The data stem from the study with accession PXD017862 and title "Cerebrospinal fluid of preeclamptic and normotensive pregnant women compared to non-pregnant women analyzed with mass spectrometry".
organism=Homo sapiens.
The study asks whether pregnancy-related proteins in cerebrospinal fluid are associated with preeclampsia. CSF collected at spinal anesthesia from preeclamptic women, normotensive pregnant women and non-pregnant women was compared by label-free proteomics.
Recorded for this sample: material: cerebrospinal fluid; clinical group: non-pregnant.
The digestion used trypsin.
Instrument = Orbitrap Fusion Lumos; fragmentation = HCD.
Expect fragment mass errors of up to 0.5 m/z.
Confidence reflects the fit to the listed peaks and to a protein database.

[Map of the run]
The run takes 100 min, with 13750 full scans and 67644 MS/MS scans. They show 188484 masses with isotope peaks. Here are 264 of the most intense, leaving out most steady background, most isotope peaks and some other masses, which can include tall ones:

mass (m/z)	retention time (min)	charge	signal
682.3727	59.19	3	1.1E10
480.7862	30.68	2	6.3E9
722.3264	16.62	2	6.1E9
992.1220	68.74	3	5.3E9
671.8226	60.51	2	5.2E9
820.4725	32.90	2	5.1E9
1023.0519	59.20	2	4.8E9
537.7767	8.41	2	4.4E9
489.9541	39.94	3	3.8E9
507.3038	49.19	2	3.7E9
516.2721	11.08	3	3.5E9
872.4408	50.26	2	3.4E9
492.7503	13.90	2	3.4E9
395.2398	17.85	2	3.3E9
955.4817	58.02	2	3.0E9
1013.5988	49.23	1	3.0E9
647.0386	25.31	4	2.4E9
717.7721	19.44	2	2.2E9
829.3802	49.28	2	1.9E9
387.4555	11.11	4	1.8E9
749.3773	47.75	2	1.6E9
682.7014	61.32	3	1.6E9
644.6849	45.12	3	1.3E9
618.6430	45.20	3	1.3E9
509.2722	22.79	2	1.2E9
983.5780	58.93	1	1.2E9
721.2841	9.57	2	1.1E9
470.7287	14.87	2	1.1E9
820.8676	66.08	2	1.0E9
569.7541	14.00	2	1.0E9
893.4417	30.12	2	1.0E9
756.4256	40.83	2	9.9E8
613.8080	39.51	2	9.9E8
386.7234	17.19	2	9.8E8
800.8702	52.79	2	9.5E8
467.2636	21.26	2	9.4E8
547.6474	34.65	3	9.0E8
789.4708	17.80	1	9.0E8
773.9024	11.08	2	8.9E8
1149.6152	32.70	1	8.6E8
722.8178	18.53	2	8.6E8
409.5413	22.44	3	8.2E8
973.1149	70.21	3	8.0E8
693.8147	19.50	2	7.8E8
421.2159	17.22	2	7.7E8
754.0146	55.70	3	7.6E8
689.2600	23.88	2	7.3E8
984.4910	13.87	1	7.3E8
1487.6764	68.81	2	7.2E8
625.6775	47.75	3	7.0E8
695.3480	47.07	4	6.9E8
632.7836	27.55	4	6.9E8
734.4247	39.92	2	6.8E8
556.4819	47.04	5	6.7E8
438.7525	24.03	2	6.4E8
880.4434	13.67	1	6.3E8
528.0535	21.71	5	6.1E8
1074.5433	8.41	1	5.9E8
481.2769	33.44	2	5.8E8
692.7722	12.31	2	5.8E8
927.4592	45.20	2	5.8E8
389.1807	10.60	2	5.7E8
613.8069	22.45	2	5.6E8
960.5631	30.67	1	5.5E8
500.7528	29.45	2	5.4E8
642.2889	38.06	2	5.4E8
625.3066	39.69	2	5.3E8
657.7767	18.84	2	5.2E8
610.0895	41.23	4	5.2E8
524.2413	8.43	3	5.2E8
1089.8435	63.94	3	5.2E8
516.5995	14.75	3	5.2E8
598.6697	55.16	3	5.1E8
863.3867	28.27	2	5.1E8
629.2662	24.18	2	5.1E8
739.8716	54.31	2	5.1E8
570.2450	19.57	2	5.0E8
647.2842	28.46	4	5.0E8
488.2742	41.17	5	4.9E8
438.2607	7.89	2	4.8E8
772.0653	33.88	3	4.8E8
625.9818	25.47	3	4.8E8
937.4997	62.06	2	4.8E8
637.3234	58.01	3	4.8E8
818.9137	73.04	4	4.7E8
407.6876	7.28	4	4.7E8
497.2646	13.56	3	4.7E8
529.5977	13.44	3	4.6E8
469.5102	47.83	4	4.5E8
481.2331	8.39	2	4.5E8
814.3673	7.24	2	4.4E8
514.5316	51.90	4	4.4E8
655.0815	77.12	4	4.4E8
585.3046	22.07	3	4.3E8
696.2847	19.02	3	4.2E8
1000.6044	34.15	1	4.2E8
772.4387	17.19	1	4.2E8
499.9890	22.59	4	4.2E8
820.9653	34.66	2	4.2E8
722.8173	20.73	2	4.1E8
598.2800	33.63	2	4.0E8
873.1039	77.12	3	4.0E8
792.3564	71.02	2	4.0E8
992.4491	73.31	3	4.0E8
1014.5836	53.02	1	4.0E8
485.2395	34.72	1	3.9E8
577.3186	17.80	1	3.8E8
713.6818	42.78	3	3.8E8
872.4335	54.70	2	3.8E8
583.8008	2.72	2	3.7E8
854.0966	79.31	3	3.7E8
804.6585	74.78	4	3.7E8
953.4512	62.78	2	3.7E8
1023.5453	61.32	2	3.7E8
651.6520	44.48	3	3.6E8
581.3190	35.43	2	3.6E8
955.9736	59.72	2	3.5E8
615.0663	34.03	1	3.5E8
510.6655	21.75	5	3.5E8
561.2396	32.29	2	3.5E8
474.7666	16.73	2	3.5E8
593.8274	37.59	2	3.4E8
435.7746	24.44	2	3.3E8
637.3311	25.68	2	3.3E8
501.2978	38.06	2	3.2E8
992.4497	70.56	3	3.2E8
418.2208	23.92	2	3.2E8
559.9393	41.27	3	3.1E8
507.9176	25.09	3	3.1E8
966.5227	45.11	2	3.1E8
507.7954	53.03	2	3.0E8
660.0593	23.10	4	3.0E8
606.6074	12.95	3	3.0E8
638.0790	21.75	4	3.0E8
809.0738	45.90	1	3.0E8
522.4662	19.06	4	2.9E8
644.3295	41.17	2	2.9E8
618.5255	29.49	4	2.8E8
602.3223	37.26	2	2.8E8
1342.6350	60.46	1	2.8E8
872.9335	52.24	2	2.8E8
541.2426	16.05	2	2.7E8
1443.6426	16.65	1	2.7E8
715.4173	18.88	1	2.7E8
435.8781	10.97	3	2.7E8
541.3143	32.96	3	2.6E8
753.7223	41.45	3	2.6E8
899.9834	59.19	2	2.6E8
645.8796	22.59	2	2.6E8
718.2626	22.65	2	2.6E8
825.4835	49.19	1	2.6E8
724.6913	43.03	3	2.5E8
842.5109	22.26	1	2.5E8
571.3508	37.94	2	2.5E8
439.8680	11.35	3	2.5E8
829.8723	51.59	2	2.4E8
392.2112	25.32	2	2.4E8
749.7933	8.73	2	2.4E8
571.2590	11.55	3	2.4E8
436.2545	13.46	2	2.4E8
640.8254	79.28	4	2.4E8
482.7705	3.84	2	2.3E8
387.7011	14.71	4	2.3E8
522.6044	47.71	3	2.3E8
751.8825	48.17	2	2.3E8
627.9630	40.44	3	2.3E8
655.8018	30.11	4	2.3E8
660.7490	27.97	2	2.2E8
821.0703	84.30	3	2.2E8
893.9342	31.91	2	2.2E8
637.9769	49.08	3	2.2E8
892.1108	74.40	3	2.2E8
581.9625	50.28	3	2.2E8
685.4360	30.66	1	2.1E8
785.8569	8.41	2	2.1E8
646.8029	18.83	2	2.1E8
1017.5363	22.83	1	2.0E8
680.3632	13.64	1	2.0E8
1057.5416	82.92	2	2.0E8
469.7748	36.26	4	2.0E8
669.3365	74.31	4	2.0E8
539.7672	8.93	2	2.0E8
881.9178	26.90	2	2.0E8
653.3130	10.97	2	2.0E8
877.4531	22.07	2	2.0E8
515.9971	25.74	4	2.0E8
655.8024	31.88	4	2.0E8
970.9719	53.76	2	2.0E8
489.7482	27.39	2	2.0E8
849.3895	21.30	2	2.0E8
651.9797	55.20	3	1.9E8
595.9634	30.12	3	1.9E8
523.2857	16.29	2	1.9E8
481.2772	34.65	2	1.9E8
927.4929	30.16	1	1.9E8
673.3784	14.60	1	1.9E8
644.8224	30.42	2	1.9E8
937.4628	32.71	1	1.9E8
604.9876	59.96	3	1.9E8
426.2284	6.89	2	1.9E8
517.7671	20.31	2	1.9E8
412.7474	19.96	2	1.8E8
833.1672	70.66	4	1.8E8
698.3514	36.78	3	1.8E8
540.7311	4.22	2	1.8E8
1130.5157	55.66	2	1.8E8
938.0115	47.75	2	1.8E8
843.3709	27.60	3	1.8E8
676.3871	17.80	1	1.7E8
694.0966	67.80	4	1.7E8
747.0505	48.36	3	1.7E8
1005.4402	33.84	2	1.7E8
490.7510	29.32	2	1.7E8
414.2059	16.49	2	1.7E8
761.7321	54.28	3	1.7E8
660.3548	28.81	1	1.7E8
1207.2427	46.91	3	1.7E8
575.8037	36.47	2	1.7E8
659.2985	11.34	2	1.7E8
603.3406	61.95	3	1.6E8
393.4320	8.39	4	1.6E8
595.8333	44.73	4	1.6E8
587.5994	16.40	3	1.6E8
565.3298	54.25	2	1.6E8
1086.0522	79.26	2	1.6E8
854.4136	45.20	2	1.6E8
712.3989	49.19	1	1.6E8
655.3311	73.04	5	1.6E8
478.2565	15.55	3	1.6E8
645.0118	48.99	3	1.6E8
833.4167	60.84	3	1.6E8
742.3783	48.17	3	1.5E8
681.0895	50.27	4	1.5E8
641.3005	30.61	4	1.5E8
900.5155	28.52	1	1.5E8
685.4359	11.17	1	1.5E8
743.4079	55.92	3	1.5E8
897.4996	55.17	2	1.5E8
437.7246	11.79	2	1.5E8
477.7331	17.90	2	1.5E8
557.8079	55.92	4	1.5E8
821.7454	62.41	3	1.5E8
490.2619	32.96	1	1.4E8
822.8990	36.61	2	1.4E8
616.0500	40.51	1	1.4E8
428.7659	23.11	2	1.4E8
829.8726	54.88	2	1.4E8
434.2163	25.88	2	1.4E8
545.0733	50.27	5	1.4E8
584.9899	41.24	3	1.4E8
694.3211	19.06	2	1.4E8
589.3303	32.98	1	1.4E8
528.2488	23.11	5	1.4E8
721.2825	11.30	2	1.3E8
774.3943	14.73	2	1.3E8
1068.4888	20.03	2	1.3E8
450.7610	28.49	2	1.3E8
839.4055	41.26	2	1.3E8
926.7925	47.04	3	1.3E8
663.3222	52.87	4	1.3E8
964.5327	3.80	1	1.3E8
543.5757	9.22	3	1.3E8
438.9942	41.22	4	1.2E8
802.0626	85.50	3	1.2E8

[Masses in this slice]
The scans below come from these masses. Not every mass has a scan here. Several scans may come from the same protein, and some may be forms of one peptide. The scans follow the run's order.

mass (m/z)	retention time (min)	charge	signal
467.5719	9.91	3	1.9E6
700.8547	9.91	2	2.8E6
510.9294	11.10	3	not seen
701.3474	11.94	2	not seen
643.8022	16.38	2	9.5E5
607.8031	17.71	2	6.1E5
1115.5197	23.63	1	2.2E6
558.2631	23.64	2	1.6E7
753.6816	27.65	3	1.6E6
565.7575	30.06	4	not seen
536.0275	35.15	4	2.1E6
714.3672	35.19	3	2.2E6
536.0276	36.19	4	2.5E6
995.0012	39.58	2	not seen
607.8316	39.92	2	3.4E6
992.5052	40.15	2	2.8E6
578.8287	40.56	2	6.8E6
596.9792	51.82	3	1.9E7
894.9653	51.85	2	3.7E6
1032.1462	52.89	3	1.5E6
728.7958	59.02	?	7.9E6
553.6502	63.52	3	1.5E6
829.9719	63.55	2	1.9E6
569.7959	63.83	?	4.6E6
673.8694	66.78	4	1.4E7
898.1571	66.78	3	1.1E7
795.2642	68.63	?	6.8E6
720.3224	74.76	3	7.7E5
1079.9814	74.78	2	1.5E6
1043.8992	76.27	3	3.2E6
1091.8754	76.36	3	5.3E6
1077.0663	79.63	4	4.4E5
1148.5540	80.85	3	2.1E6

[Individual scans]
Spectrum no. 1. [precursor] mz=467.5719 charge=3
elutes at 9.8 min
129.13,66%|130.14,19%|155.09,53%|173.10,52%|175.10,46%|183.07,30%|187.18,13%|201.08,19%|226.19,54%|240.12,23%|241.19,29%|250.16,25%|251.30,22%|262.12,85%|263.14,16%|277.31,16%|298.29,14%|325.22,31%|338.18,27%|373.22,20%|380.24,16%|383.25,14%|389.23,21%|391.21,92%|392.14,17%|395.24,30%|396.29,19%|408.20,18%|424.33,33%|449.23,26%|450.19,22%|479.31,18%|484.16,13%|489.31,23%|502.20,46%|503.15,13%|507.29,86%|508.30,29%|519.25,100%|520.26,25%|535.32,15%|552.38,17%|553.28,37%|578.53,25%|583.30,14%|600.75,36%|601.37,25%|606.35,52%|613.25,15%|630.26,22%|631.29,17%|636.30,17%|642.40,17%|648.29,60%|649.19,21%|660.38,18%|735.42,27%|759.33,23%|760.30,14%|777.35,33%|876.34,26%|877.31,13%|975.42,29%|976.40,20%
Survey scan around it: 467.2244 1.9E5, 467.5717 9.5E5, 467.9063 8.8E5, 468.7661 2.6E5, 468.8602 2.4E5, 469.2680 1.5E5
Annotated peaks: y1 +R (175.10); y2 +S (262.12); y3 +E (391.21); y4 +Q (519.25); y5 +E (648.29); y6 +E (777.35); y6^2 (389.23); y7 +V (876.34); y8 +V (975.42); y9^2 +K (552.38); y10^2 +P (600.75); y11^2 +A (636.30); b2 +EA (201.08); y3-H2O (373.22); y4-NH3 (502.20); y5-H2O (630.26); y6-H2O (759.33); b2-H2O (183.07); b4-H2O (408.20); b5-H2O (507.29); b7-H2O (735.42); a2 (173.10); y3 isotope (392.14); y4-NH3 isotope (503.15); y4 isotope (520.26); y5 isotope (649.19); y6-H2O isotope (760.30); y7 isotope (877.31); y8 isotope (976.40)
Assignment: EAPKVVEEQESR, probability 99%
From: Complement C4-B (C4B, P0C0L5) (or a close relative)

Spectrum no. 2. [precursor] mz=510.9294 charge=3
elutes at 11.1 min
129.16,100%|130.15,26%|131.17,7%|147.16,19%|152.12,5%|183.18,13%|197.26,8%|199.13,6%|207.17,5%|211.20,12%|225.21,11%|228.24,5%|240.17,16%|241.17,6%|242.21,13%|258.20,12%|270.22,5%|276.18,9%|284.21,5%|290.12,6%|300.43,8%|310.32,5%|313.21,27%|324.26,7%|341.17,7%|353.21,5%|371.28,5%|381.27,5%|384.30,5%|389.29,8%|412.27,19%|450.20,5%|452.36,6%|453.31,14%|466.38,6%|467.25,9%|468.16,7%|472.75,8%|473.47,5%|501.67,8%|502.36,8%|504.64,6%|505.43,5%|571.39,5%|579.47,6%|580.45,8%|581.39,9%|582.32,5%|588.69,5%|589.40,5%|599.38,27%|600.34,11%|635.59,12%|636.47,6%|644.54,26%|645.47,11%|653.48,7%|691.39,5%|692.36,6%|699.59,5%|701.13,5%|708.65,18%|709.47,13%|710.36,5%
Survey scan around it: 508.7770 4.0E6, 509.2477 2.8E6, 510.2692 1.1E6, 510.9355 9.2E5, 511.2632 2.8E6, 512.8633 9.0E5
Annotated peaks: y1 +K (147.16); y3 +EI (389.29); y8^2 (466.38); y10^2 +IL (579.47); b2 +QE (258.20); b5 +DIL (599.38); y1-H2O (129.16); y2-H2O (242.21); y3-H2O (371.28); b2-H2O (240.17); b5-H2O (581.39); b5 isotope (600.34)
Assignment: QEDILNGKENEIK with an M+1 precursor, probability 30% / QEDILNGKEN[Deamidated]EIK, probability 25% / QEDILN[Deamidated]GKENEIK, probability 15%
From: Spermatogenesis-associated protein 24 (SPATA24, Q86W54), if the peptide is right

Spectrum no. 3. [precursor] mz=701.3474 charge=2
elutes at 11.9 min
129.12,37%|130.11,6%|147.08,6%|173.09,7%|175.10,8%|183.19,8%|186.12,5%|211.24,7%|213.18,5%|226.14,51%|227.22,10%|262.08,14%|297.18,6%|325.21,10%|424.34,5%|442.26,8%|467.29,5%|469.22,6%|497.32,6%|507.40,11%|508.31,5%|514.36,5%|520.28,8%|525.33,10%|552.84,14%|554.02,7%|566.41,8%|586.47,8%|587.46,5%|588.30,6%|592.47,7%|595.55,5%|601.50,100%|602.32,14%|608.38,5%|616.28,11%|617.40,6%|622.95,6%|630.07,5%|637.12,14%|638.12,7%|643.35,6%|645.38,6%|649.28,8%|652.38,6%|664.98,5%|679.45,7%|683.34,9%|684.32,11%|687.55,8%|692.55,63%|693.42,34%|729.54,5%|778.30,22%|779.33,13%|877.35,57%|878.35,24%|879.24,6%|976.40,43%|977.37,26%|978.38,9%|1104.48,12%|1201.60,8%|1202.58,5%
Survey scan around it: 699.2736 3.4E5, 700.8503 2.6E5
Against scan 1, this peptide measures about 0.99 Da heavier. The peaks in common include that scan's y1, y2 and y9^2.
Annotated peaks: y1 +R (175.10); y2 +S (262.08); y4 +Q[Deamidated]E (520.28); y5 +E (649.28); y6 +E (778.30); y7 +V (877.35); y8 +V (976.40); y9 +K (1104.48); y9^2 (552.84); y10 +P (1201.60); y10^2 (601.50); y11^2 +A (637.12); b5 (525.33); b2-H2O (183.19); b5-H2O (507.40); a2 (173.09); a5 (497.32); precursor-H2O^2 (692.55); y6 isotope (779.33); y7 isotope (878.35); y8 isotope (977.37); y10 isotope (1202.58)
Assignment: EAPKVVEEQ[Deamidated]ESR, probability 95%
From: Complement C4-B (C4B, P0C0L5) (or a close relative)

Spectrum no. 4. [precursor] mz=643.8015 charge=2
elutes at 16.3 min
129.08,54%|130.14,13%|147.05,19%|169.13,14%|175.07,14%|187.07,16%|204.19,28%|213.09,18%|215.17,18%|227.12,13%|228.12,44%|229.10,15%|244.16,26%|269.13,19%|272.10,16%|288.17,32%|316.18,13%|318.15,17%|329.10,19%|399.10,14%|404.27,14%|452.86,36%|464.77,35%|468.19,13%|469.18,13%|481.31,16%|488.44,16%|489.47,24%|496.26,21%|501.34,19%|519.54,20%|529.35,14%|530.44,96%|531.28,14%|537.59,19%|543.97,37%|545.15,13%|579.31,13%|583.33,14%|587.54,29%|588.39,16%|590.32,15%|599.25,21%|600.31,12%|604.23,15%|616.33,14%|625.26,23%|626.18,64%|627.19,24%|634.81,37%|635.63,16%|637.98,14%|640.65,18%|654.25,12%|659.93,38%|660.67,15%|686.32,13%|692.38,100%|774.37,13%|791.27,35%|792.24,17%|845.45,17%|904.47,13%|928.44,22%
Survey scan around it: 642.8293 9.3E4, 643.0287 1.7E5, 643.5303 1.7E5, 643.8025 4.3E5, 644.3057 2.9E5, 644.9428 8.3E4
Annotated peaks: y1 +K (147.05); y2 +G (204.19); y3 +N (318.15); y7 (791.27); y8 +H (928.44); y8^2 (464.77); y9^2 +M (530.44); b2 +LN (228.12); b4 +MH (496.26); y1-H2O (129.08); y2-NH3 (187.07); a4 (468.19); precursor-H2O^2 (634.81); y7 isotope (792.24)
Assignment: LNMHMNVQ[Deamidated]NGK, probability 60% / LNMHMN[Deamidated]VQNGK, probability 35% / LNMHMNVQN[Deamidated]GK, probability 5%
From: Amyloid-beta precursor protein (APP, P05067)

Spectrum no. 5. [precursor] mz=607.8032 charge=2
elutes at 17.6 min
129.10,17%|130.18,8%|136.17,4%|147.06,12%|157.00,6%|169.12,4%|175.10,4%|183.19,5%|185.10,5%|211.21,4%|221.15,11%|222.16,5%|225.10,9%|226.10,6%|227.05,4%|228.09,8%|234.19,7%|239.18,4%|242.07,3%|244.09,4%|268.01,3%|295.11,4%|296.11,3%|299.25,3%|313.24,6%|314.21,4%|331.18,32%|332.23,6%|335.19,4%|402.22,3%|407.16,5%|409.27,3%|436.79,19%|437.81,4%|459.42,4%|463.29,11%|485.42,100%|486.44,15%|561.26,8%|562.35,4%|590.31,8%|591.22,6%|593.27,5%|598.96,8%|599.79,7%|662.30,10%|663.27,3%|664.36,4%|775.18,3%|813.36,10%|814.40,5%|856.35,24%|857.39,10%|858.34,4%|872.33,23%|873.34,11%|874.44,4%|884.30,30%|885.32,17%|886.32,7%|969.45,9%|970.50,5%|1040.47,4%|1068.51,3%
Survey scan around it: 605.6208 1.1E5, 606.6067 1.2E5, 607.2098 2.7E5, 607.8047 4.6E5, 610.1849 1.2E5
Annotated peaks: y1 +K (147.06); y2 +S (234.19); y3 +P (331.18); y4 +A (402.22); b5 (593.27); b7 +YG (813.36); b8 +A (884.30); b10 +PS (1068.51); y3-H2O (313.24); y5-H2O^2 (221.15); b2-H2O (242.07); a1 or y1-H2O (129.10); precursor-H2O^2 (598.96); Imm-Y (136.17); b7 isotope (814.40); b8 isotope (885.32)
Assignment: RCSVFYGAPSK, probability 95%
From: Complement C4-B (C4B, P0C0L5) (or a close relative)

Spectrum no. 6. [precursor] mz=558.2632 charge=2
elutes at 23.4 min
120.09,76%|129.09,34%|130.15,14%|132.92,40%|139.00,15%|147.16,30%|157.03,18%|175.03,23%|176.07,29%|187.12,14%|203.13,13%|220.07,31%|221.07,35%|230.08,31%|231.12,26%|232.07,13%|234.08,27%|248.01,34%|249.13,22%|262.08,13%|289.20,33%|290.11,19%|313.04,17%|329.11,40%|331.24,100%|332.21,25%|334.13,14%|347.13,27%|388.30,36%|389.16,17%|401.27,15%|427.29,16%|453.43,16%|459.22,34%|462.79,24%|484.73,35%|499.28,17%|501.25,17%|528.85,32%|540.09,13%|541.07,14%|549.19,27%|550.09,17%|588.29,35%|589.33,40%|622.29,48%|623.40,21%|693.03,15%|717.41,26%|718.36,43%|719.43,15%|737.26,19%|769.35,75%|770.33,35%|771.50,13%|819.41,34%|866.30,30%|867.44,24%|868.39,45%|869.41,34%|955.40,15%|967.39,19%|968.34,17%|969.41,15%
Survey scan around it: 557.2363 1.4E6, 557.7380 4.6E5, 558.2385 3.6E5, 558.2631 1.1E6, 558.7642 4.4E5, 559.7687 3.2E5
Relative to scan 5, this peptide measures about 99.08 Da lighter. Recurring here: that scan's y1, y2 and y3.
Annotated peaks: y1 +K (147.16); y2 +S (234.08); y3 +P (331.24); y5 +GA (459.22); y6 +Y (622.29); y7 +F (769.35); y8 +V (868.39); y9 +S (955.40); b2 +C[Carbamidomethyl]S (248.01); b3 +V (347.13); y1-H2O (129.09); b3-H2O (329.11); a1 (132.92); a2 (220.07); y5^2 or b2-H2O (230.08); precursor-H2O^2 (549.19); Imm-F (120.09); y6 isotope (623.40); y7 isotope (770.33)
Assignment: C[Carbamidomethyl]SVFYGAPSK, probability 99%
From: Complement C4-B (C4B, P0C0L5) (or a close relative)

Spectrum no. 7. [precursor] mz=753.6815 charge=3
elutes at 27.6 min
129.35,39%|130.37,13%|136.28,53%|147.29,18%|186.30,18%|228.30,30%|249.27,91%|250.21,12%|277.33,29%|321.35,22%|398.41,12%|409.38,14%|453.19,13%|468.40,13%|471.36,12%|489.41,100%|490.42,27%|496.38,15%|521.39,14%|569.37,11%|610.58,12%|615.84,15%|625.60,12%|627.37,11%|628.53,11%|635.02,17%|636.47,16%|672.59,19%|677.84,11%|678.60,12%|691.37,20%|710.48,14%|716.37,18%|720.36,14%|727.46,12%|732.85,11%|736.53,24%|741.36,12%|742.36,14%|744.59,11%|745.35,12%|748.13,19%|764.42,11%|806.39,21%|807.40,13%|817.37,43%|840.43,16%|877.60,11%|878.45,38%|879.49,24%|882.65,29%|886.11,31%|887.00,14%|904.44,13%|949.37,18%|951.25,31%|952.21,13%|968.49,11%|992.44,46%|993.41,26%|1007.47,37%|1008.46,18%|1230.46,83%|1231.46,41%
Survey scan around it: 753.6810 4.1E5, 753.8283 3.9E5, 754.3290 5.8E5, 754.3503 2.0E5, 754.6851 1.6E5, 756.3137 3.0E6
Annotated peaks: y1 +K (147.29); y5 (489.41); y7 +SD (691.37); y8 +D (806.39); y9 +W (992.44); y13^2 (710.48); y15^2 +NV (817.37); y16^2 +M (882.65); y17^2 +H (951.25); y19^3 +NM (716.37); b2 +LN (228.30); b4 +MH (496.38); b5 +M (627.37); b6 +N (741.36); b7 +V (840.43); b8 +Q (968.49); b12^2 (727.46); b15^2 +DSD (886.11); y18-H2O^2 (1007.47); y5 isotope (490.42); y8 isotope (807.40); y9 isotope (993.41)
Assignment: LNMHMNVQNGKWDSDPSGTK, probability 99%
From: Amyloid-beta precursor protein (APP, P05067)

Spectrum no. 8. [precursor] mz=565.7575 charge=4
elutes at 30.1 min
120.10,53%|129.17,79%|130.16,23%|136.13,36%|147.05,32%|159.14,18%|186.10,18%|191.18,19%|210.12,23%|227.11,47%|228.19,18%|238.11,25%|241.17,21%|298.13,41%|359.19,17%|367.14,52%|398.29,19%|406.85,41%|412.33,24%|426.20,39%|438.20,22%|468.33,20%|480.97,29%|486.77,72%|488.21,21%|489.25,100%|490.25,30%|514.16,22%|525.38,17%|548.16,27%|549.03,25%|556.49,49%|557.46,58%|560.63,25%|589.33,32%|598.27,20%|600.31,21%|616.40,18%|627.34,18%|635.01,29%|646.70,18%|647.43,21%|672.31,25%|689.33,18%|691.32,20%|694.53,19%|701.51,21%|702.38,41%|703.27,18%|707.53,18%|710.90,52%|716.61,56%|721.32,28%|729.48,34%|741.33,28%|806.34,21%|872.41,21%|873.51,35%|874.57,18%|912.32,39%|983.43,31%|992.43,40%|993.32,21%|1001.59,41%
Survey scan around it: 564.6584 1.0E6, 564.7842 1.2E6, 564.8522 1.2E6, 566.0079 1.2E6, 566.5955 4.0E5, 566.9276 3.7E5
Against scan 7, this peptide measures about 0.98 Da heavier. Recurring here: scan 7's b6, y1, y5, y7, y8, y9, y13^2 and y19^3.
Annotated peaks: y1 +K (147.05); y5 (489.25); y7 +SD (691.32); y8 +D (806.34); y9 +W (992.43); y10^2 +K (560.63); y11^2 +G (589.33); y13^2 +QN[Deamidated] (710.90); y19^3 (716.61); b3 +LNM (359.19); b5 +HM (627.34); b6 +N (741.33); y1-H2O (129.17); b2-H2O (210.12); b11^2 or y17^3 (635.01); Imm-W (159.14); y5 isotope (490.25); y9 isotope (993.32)
Assignment: LNMHMNVQN[Deamidated]GKWDSDPSGTK, probability 90% / LNMHMNVQ[Deamidated]NGKWDSDPSGTK, probability 5%
From: Amyloid-beta precursor protein (APP, P05067)

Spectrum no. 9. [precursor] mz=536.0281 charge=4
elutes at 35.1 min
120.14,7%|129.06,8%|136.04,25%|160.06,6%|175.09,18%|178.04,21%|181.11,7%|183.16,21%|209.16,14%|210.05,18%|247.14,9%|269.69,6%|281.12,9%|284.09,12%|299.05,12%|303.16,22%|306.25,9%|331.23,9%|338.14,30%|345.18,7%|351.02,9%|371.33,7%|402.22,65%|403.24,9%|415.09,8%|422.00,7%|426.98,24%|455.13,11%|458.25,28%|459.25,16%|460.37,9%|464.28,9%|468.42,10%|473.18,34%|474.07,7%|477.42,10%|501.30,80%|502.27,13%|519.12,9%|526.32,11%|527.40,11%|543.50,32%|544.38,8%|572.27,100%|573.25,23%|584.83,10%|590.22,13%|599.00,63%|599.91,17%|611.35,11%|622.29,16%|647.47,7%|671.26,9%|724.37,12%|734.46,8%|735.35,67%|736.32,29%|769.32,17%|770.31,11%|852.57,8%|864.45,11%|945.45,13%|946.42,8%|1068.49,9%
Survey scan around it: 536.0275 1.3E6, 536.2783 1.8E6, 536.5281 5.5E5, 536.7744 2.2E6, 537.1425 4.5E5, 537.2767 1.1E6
Annotated peaks: y1 +R (175.09); y3^2 +GQ[Deamidated] (181.11); y4 +P (458.25); y5 +N (572.27); y6 +Y (735.35); y8 +PI (945.45); y8^2 (473.18); b4 (464.28); b5 +F (611.35); b5^2 (306.25); b6 +L (724.37); b7 +Q (852.57); b7^2 (426.98); b8^2 +T (477.42); b9 +D (1068.49); b10^2 +Q (599.00); b11^2 +P (647.47); a1 (129.06); Imm-F (120.14); Imm-Y (136.04); y5 isotope (573.25); y6 isotope (736.32); y8 isotope (946.42)
Assignment: RGHLFLQTDQPIYNPGQ[Deamidated]R, probability 85%
From: Complement C4-B (C4B, P0C0L5) (or a close relative)

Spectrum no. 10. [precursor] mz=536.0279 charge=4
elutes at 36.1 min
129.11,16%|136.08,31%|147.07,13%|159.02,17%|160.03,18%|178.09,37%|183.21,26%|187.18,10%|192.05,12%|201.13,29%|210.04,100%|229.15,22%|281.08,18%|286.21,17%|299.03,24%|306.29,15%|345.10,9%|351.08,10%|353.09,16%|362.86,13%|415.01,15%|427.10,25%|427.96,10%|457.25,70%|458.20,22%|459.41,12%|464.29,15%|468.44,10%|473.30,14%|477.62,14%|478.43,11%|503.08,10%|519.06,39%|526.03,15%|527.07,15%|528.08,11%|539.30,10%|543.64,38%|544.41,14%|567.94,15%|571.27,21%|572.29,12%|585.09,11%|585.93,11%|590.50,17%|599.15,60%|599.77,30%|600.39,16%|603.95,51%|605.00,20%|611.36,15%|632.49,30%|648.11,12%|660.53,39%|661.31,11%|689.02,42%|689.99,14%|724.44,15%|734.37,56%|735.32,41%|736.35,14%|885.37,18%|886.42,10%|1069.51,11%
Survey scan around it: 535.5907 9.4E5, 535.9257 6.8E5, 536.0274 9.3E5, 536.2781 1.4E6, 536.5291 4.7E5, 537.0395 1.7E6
The same precursor as scan 9. A modification may sit on another residue here, which would move the fragments between the two sites. The peaks in common include scan 9's b4, b5, b5^2, b6 and b10^2.
Annotated peaks: y4 (457.25); y4^2 (229.15); y5 +N (571.27); y6 +Y (734.37); b3 +RGH (351.08); b4 +L (464.29); b5 +F (611.36); b5^2 (306.29); b6 +L (724.44); b6^2 (362.86); b9 +Q[Deamidated]TD (1069.51); b10^2 +Q (599.15); b11^2 +P (648.11); b10-H2O^2 (590.50); a1 (129.11); y5^2 or y2-NH3 (286.21); Imm-Y (136.08); y4 isotope (458.20)
Assignment: RGHLFLQ[Deamidated]TDQPIYNPGQR, probability 80% / RGHLFLQTDQ[Deamidated]PIYNPGQR, probability 10%
From: Complement C4-B (C4B, P0C0L5) (or a close relative)

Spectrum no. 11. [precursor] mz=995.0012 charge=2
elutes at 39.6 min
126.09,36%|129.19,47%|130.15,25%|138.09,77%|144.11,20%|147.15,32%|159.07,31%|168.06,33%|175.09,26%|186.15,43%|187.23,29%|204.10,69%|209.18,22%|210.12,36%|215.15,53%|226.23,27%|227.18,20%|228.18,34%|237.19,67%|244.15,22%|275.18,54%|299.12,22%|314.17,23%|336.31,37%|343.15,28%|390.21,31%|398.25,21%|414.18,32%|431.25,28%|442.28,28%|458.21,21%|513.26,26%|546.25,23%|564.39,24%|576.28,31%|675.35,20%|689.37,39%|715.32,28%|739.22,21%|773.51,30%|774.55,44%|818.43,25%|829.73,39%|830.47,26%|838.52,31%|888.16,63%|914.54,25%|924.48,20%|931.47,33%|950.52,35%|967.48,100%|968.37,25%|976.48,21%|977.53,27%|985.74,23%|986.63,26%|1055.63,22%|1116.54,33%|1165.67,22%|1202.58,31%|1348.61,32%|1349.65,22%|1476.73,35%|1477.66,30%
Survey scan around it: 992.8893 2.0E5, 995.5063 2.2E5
Annotated peaks: y1 +K (147.15); y3 +GA (275.18); y4 +D (390.21); y6 +SV (576.28); y7 +L (689.37); y8 +E (818.43); y9 +L (931.47); y11 +GK (1116.54); y13 +CE (1348.61); y15 +GA (1476.73); y16^2 +A (774.55); y17^2 +Q (838.52); y18^2 +V (888.16); b2 +VD (215.15); b3 +V (314.17); b4 +Q (442.28); b5 +A (513.26); y1-H2O (129.19); y9-NH3 (914.54); a4 (414.18); precursor-H2O^2 (985.74); y13 isotope (1349.65); y15 isotope (1477.66)
Assignment: VDVQAGACEGKLELSVDGAK, probability 98%
From: Complement C4-B (C4B, P0C0L5) (or a close relative)

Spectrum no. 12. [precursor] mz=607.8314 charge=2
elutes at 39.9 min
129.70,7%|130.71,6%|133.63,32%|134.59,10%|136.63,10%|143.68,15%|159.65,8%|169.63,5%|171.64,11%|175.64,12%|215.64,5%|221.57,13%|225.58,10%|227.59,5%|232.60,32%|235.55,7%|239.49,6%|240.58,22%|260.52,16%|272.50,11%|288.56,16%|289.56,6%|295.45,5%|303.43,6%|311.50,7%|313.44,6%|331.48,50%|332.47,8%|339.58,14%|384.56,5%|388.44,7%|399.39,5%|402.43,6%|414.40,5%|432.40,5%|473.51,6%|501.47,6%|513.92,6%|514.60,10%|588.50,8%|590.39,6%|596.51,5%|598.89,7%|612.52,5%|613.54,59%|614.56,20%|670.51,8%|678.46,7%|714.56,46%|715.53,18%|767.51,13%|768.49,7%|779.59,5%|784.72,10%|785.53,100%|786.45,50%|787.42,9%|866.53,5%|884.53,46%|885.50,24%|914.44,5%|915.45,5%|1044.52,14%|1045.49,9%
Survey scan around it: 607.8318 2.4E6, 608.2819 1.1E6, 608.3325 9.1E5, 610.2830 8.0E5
Annotated peaks: y2 +LR (288.56); y5 +PVQ[Deamidated] (613.54); y6 +T (714.56); y7 +A (785.53); y8 +V (884.53); y9 +C[Carbamidomethyl] (1044.52); b3 +GLC[Carbamidomethyl] (331.48); b5 +VA (501.47); y3-H2O (399.39); y5-NH3 (596.51); y7-H2O (767.51); y8-H2O (866.53); b3-H2O (313.44); a3 (303.43); a4 (402.43); y5 isotope (614.56); y6 isotope (715.53); y7 isotope (786.45); y8 isotope (885.50); y9 isotope (1045.49)
Assignment: GLC[Carbamidomethyl]VATPVQ[Deamidated]LR, probability 90%
From: Complement C4-B (C4B, P0C0L5) (or a close relative)

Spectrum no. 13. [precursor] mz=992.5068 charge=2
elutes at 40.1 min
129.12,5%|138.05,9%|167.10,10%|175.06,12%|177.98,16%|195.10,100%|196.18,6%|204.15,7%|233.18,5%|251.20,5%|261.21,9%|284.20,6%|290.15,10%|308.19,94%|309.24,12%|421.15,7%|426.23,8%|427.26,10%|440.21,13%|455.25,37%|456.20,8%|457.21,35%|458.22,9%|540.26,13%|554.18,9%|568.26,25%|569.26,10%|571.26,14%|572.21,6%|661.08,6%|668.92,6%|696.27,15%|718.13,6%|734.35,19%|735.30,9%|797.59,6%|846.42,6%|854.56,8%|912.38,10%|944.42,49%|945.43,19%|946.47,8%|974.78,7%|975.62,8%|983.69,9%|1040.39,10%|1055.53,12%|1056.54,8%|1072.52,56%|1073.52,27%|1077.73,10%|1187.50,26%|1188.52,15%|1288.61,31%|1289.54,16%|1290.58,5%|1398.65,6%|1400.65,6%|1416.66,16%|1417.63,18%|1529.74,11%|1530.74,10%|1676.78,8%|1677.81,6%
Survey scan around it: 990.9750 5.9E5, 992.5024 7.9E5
Annotated peaks: y1 +R (175.06); y4 +PGQ (457.21); y5 +N (571.26); y6 +Y (734.35); y8 +PI (944.42); y9 +Q (1072.52); y10 +D (1187.50); y11 +T (1288.61); y12 +Q (1416.66); y13 +L (1529.74); y14 +F (1676.78); b2 +GH (195.10); b3 +L (308.19); b4 +F (455.25); b5 +L (568.26); b6 +Q (696.27); b7 +T (797.59); b8 +D (912.38); b9 +Q (1040.39); y4-NH3 (440.21); y5-NH3 (554.18); y9-NH3 (1055.53); y12-H2O (1398.65); b3-H2O (290.15); a2 (167.10); a4 (427.26); a5 (540.26); precursor-H2O^2 (983.69); b4 isotope (456.20); y4 isotope (458.22); b5 isotope (569.26); y5 isotope (572.21); y6 isotope (735.30); y8 isotope (945.43); y9-NH3 isotope (1056.54); y9 isotope (1073.52); y10 isotope (1188.52); y11 isotope (1289.54); y13 isotope (1530.74); y14 isotope (1677.81)
Assignment: GHLFLQTDQPIYNPGQR, probability 99%
From: Complement C4-B (C4B, P0C0L5) (or a close relative)

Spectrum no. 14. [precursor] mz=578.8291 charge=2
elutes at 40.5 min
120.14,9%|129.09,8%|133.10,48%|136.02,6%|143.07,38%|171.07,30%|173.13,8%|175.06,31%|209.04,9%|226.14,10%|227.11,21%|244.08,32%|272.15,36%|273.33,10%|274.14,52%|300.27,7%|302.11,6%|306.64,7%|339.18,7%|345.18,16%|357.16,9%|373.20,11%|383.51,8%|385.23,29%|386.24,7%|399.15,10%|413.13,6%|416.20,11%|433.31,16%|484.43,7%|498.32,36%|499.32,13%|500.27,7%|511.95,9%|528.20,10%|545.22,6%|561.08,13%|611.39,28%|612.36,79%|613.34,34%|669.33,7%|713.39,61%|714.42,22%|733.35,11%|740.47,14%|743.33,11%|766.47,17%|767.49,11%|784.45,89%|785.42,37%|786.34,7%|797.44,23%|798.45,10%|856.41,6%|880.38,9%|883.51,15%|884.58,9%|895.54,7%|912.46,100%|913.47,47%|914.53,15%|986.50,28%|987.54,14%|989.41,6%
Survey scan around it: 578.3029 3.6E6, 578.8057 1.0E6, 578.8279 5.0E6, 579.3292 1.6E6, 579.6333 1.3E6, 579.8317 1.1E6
Annotated peaks: y1 +R (175.06); y3 +QL (416.20); y5 +PV (612.36); y5^2 (306.64); y6 +T (713.39); y6^2 (357.16); y7 +A (784.45); y8 +V (883.51); y9 +C (986.50); b2 +GL (171.07); b3 +C (274.14); b4 +V (373.20); b6 +AT (545.22); y3-NH3 (399.15); y7-H2O (766.47); a2 (143.07); a4 (345.18); y5 isotope (613.34); y6 isotope (714.42); y7 isotope (785.42); y8 isotope (884.58); y9 isotope (987.54)
Assignment: GLCVATPVQLR, probability 99%
From: Complement C4-B (C4B, P0C0L5) (or a close relative)

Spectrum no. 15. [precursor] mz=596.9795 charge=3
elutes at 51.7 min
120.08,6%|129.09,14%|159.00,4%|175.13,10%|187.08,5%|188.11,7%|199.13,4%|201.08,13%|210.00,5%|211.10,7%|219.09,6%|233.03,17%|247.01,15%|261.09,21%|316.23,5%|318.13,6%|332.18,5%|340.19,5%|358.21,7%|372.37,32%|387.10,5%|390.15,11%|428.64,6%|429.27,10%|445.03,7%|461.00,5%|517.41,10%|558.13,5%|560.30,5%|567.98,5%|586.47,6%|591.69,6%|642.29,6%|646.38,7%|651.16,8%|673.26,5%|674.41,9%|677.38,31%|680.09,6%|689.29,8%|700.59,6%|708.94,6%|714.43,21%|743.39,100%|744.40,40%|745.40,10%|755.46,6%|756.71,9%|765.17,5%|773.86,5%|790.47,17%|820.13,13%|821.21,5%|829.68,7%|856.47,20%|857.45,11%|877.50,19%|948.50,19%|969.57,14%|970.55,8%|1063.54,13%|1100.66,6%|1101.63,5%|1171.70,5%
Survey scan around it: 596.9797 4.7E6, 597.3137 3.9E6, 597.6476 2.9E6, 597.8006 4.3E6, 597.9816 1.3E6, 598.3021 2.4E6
Annotated peaks: y1 +R (175.13); y4 +TLK (517.41); y5 +E (646.38); y6 +P (743.39); y6^2 (372.37); y7 +L (856.47); y7^2 (429.27); y8 +L (969.57); y9 +M (1100.66); y10 +A (1171.70); y10^2 (586.47); y11^2 +E (651.16); y12^2 +V (700.59); y14^2 +EE (829.68); b2 +ME (261.09); b3 +E (390.15); b6 +VEA (689.29); a2 (233.03); y6 isotope (744.40); y7 isotope (857.45); y8 isotope (970.55); y9 isotope (1101.63)
Assignment: MEEVEAMLLPETLKR, probability 99%
From: Alpha-1-antichymotrypsin (SERPINA3, P01011)

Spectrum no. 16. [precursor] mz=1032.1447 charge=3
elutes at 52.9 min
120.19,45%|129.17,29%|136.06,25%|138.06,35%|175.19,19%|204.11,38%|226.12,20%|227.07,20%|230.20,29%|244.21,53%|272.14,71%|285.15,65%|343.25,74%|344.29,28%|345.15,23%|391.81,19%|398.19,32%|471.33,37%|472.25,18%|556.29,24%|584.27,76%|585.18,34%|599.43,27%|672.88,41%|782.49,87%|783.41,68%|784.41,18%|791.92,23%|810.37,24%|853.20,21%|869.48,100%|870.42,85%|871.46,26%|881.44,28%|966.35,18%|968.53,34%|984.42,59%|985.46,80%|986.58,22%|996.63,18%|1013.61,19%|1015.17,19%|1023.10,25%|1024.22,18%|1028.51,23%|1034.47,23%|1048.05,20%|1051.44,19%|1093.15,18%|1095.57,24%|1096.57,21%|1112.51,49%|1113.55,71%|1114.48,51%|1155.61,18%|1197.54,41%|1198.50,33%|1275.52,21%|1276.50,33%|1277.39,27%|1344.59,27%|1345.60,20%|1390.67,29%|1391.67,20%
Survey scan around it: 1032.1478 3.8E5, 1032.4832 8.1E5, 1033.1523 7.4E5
Annotated peaks: y1 +R (175.19); y2 +P (272.14); y3 +A (343.25); y4 +Q[Deamidated] (472.25); y7 +PTL (783.41); y8 +S (870.42); y9 +D (985.46); y10 +Q (1113.55); y11 +Y (1276.50); y12 +N (1390.67); y17^2 (1013.61); b2 +FH (285.15); b3 +L (398.19); b5 +GE (584.27); b8 +PEA (881.44); b9 +S (968.53); b11 +TQ (1197.54); b11^2 (599.43); b12 +F (1344.59); b12^2 (672.88); b15^2 +MTQ (853.20); y10-H2O (1095.57); b10-H2O (1051.44); a5 (556.29); b7 or y14^2 (810.37); Imm-F (120.19); Imm-Y (136.06); b5 isotope (585.18); y7 isotope (784.41); y8 isotope (871.46); y9 isotope (986.58); y10 isotope (1114.48); b11 isotope (1198.50); y11 isotope (1277.39); b12 isotope (1345.60); y12 isotope (1391.67)
Assignment: FHLGEPEASTQFMTQNYQDSPTLQ[Deamidated]APR, probability 75% / FHLGEPEASTQFMTQNYQ[Deamidated]DSPTLQAPR, probability 10% / FHLGEPEASTQFMTQN[Deamidated]YQDSPTLQAPR, probability 5%
From: Phosphatidylethanolamine-binding protein 4 (PEBP4, Q96S96)

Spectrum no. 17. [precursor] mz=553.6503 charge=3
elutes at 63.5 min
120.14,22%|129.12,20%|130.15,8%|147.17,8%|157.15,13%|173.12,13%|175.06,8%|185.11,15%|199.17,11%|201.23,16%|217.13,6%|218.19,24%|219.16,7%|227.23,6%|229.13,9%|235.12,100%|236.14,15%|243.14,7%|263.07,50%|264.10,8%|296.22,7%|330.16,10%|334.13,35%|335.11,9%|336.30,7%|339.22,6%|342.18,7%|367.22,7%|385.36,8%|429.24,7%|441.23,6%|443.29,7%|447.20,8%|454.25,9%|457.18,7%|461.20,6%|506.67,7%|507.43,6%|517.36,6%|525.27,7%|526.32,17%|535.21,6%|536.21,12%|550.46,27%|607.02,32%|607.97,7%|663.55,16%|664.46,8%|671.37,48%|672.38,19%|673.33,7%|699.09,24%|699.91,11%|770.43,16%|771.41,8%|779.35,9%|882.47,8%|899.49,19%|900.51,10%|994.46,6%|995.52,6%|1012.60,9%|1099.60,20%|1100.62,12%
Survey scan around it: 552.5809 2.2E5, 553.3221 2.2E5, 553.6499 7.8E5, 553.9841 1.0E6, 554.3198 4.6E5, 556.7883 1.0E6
Annotated peaks: y1 +K (147.17); y2 +A (218.19); y4 +KD (461.20); y6 +PL (671.37); y7 +V (770.43); y8 +Q[Deamidated] (899.49); y9 +L (1012.60); y10 +S (1099.60); y10^2 (550.46); y11^2 +L (607.02); y12^2 +L (663.55); y13^2 +A (699.09); b2 +DF (263.07); b3 +A (334.13); b4 +L (447.20); y1-H2O (129.12); y4-H2O (443.29); y8-NH3 (882.47); y8-H2O^2 (441.23); b4-H2O (429.24); a2 (235.12); Imm-F (120.14); y6 isotope (672.38); y7 isotope (771.41); y8 isotope (900.51); y10 isotope (1100.62)
Assignment: DFALLSLQ[Deamidated]VPLKDAK, probability 98%
From: Complement C4-B (C4B, P0C0L5) (or a close relative)

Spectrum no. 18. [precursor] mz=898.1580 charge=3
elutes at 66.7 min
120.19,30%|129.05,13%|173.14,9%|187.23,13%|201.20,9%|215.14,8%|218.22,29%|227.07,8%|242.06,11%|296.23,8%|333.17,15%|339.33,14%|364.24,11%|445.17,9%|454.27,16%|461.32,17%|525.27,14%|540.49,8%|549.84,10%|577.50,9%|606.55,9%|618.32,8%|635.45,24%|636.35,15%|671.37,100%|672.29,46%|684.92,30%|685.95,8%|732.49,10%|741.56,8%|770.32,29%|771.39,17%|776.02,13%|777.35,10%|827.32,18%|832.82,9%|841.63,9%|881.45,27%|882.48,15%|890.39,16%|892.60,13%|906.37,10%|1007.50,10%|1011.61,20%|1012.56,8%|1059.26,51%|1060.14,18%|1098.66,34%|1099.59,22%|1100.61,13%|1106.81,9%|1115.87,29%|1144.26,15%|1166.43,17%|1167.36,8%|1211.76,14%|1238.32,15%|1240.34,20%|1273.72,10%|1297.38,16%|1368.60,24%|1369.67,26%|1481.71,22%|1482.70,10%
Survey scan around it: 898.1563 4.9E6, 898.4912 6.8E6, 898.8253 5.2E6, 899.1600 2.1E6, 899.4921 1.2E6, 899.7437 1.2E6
Relative to scan 17, the neutral mass is about 1033.52 Da heavier. Shared peaks include scan 17's y2, y4, y6, y7 and y11^2.
Annotated peaks: y2 +AK (218.22); y3 +D (333.17); y4 +K (461.32); y6 +PL (671.37); y7 +V (770.32); y9 +LQ (1011.61); y10 +S (1098.66); y10^2 (549.84); y11 +L (1211.76); y11^2 (606.55); y19^2 (1059.26); y20^2 +L (1115.87); y21^2 +T (1166.43); y23^2 +DF (1297.38); b2 +VD (215.14); b12 (1368.60); b12^2 (684.92); b13 +L (1481.71); b13^2 (741.56); b15^2 +LS (841.63); b22^2 (1238.32); b23^2 +A (1273.72); y1-H2O (129.05); y8-NH3 (881.45); b4-H2O (445.17); a9 (1007.50); b13-H2O^2 or b7-H2O (732.49); Imm-F (120.19); y6 isotope (672.29); y7 isotope (771.39); y8-NH3 isotope (882.48); y9 isotope (1012.56); y10 isotope (1099.59); b12 isotope (1369.67); b13 isotope (1482.70)
Assignment: VDFTLSSERDFALLSLQVPLKDAK, probability 99%
From: Complement C4-B (C4B, P0C0L5) (or a close relative)

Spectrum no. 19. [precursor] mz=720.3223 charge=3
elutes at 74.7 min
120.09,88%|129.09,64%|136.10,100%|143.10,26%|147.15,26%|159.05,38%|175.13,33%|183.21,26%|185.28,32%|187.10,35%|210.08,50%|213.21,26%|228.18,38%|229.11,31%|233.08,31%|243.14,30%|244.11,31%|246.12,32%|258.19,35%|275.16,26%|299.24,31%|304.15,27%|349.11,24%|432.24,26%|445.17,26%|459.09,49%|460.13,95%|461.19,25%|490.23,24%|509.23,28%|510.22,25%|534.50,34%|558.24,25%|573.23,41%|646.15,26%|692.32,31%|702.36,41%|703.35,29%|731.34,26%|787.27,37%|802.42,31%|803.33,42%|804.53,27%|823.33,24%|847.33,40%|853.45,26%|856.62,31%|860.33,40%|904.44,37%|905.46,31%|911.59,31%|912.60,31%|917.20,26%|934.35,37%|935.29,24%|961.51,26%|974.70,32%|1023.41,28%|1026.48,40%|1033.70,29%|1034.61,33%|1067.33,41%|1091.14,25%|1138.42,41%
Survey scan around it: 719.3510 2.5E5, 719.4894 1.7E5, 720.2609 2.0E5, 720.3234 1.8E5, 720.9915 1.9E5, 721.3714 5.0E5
Annotated peaks: y3 +CQV (349.11); y7 (692.32); b2 +AA (143.10); b5 +CAQ (445.17); b6 +L (558.24); b8 +ND (787.27); b9 +F (934.35); b9-NH3 (917.20); y2 or b3 (246.12); Imm-F (120.09); Imm-Y (136.10); b9 isotope (935.29)
Assignment: AACAQLNDFLQEYGTQGCQV, probability 90%
From: Complement C4-B (C4B, P0C0L5) (or a close relative)

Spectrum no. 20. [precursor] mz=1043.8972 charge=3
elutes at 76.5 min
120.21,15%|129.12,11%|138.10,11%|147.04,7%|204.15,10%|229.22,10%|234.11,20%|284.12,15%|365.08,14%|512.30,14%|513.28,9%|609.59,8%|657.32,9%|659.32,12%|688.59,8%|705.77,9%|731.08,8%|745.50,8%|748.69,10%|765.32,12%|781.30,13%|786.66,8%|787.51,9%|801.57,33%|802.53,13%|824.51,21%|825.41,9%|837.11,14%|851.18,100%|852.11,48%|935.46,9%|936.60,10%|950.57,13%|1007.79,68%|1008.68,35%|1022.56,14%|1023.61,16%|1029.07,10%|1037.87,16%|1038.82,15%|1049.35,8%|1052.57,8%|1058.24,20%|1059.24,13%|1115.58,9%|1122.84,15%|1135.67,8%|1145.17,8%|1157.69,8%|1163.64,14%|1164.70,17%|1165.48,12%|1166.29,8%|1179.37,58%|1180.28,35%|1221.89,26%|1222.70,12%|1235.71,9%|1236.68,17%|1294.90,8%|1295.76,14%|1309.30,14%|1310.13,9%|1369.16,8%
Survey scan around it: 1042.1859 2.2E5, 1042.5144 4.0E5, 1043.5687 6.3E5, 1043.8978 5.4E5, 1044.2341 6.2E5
Annotated peaks: y1 +K (147.04); y2 +S (234.11); y3 +M (365.08); y4 +F (512.30); y5 +F (659.32); y9 (1115.58); b11^2 (688.59); b13^2 +II (801.57); b14^2 +V (851.18); b17^2 +PTD (1007.79); b18^2 +T (1058.24); b19^3 +Q (748.69); b20^2 +N (1179.37); b20^3 (786.66); b21^2 +I (1235.71); b22^2 +F (1309.30); y1-H2O (129.12); precursor-H2O^3 (1037.87); Imm-F (120.21)
Assignment: TIVRFNRPFLMIIVPTDTQNIFFMSK with an M+1 precursor, probability 85%
From: Alpha-1-antichymotrypsin (SERPINA3, P01011)

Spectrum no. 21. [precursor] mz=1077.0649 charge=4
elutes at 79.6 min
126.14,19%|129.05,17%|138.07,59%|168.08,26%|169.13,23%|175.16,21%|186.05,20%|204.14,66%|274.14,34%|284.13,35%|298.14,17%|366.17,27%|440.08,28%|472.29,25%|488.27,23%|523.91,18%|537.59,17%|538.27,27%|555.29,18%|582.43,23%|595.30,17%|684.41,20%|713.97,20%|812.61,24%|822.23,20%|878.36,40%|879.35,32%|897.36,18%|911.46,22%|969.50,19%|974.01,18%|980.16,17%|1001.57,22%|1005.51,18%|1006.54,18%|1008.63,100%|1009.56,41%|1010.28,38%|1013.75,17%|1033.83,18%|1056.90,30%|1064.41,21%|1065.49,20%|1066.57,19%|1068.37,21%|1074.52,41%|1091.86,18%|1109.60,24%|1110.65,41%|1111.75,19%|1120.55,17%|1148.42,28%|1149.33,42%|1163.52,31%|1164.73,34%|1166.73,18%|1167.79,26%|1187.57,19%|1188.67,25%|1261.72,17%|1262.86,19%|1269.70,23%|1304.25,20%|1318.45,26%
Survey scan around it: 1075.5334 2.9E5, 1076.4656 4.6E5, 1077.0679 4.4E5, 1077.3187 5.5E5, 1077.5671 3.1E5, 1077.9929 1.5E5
Annotated peaks: y1 +R (175.16); y4 +ALI (472.29); y6 +LV (684.41); y7 +Q (812.61); y9 +PV (1008.63); y10 +T (1109.60); y10^2 (555.29); y11 +C[Carbamidomethyl] (1269.70); y30^3 (1110.65); b7 (878.36); b8^2 +P (488.27); b9 +V (1074.52); b10 +L (1187.57); b20^2 (1148.42); b22^2 +PE (1261.72); b23^2 +L (1318.45); y9 isotope (1009.56)
Assignment: TRYEDVNPVLLSGPEAPWRDPELLEGTC[Carbamidomethyl]TPVQLVALIR with an M+1 precursor, probability 75% / TRYEDVNPVLLSGPEAPWR[Deamidated]DPELLEGTC[Carbamidomethyl]TPVQLVALIR, probability 10%
From: Multiple inositol polyphosphate phosphatase 1 (MINPP1, Q9UNW1)

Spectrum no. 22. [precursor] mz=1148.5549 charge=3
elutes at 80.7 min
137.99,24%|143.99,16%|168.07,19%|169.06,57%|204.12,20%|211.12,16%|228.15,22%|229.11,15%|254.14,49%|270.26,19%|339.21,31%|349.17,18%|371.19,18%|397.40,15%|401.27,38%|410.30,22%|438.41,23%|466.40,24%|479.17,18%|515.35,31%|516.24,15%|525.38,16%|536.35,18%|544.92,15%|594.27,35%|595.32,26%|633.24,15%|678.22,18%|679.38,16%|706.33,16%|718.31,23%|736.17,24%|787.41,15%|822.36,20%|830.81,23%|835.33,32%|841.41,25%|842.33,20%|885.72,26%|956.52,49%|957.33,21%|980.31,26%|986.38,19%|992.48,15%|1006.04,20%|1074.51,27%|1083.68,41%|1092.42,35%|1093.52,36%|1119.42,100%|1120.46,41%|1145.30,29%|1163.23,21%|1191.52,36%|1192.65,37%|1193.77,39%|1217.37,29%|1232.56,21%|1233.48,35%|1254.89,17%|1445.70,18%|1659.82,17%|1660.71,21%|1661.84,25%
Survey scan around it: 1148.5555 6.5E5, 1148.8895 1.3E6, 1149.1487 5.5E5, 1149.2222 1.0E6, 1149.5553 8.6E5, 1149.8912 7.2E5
Annotated peaks: y3 +PER (401.27); y4 +N (515.35); y5 +Y (678.22); y6 +Y (841.41); y7 +D (956.52); y8 +Y (1119.42); y9 +L (1232.56); y14 (1659.82); b5 (536.35); b7 +EA (736.17); b8 +V (835.33); b10 +QE (1092.42); b11 +V (1191.52); b23^2 (1163.23); y26-H2O^2 (1445.70); b4-H2O (371.19); b7-H2O (718.31); b10-H2O (1074.51); y7 isotope (957.33); y8 isotope (1120.46); y14 isotope (1660.71)
Assignment: ECVGFEAVQEVPVGLVQPASATLYDYYNPER, probability 90%
From: Complement C4-B (C4B, P0C0L5) (or a close relative)

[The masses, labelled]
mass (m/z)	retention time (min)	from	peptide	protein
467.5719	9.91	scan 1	EAPKVVEEQESR	C4B (or a close relative)
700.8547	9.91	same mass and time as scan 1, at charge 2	EAPKVVEEQESR	C4B (or a close relative)
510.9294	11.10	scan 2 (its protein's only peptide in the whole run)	QEDILNGKENEIK with an M+1 precursor (only a guess)	SPATA24, if the peptide is right (rests on one peptide)
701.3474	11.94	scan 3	EAPKVVEEQ[Deamidated]ESR	C4B (or a close relative)
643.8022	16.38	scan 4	LNMHMNVQ[Deamidated]NGK (site uncertain)	APP
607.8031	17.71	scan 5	RCSVFYGAPSK	C4B (or a close relative)
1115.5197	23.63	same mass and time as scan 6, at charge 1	C[Carbamidomethyl]SVFYGAPSK	C4B (or a close relative)
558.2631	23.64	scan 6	C[Carbamidomethyl]SVFYGAPSK	C4B (or a close relative)
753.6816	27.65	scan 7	LNMHMNVQNGKWDSDPSGTK	APP
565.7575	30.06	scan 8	LNMHMNVQN[Deamidated]GKWDSDPSGTK (site uncertain)	APP
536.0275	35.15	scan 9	RGHLFLQTDQPIYNPGQ[Deamidated]R	C4B (or a close relative)
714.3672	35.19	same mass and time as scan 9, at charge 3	RGHLFLQTDQPIYNPGQ[Deamidated]R	C4B (or a close relative)
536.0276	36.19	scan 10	RGHLFLQ[Deamidated]TDQPIYNPGQR (site uncertain)	C4B (or a close relative)
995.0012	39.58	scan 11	VDVQAGACEGKLELSVDGAK	C4B (or a close relative)
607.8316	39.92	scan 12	GLC[Carbamidomethyl]VATPVQ[Deamidated]LR	C4B (or a close relative)
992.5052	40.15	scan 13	GHLFLQTDQPIYNPGQR	C4B (or a close relative)
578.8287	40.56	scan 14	GLCVATPVQLR	C4B (or a close relative)
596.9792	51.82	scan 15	MEEVEAMLLPETLKR	SERPINA3
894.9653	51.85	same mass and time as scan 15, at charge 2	MEEVEAMLLPETLKR	SERPINA3
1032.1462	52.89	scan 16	FHLGEPEASTQFMTQNYQDSPTLQ[Deamidated]APR (site uncertain)	PEBP4
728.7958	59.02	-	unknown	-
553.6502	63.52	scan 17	DFALLSLQ[Deamidated]VPLKDAK	C4B (or a close relative)
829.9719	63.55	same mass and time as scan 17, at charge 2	DFALLSLQ[Deamidated]VPLKDAK	C4B (or a close relative)
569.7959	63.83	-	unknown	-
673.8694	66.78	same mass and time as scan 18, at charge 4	VDFTLSSERDFALLSLQVPLKDAK	C4B (or a close relative)
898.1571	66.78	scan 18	VDFTLSSERDFALLSLQVPLKDAK	C4B (or a close relative)
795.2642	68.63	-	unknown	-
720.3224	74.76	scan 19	AACAQLNDFLQEYGTQGCQV	C4B (or a close relative)
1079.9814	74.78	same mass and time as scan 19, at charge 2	AACAQLNDFLQEYGTQGCQV	C4B (or a close relative)
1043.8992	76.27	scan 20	TIVRFNRPFLMIIVPTDTQNIFFMSK with an M+1 precursor	SERPINA3
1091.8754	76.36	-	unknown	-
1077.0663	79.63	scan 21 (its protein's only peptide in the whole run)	TRYEDVNPVLLSGPEAPWRDPELLEGTC[Carbamidomethyl]TPVQLVALIR with an M+1 precursor (modification uncertain)	MINPP1 (rests on one peptide)
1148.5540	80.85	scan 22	ECVGFEAVQEVPVGLVQPASATLYDYYNPER	C4B (or a close relative)

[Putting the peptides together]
- Scans 1, 3, 5, 6, 9, 10, 11, 12, 13, 14, 17, 18, 19 and 22: 11 peptides of Complement C4-B (C4B, P0C0L5). These scans cover residues 72-95, 138-155, 560-579, 818-828, 1454-1465, 1534-1575 and 1725-1744 of its 1744 residues. Each could also come from a close relative.
- Scans 4, 7 and 8: 2 peptides of Amyloid-beta precursor protein (APP, P05067). These scans cover residues 41-60 of its 770 residues.
- Scans 15 and 20: 2 peptides of Alpha-1-antichymotrypsin (SERPINA3, P01011). These scans cover residues 284-298 and 391-416 of its 423 residues.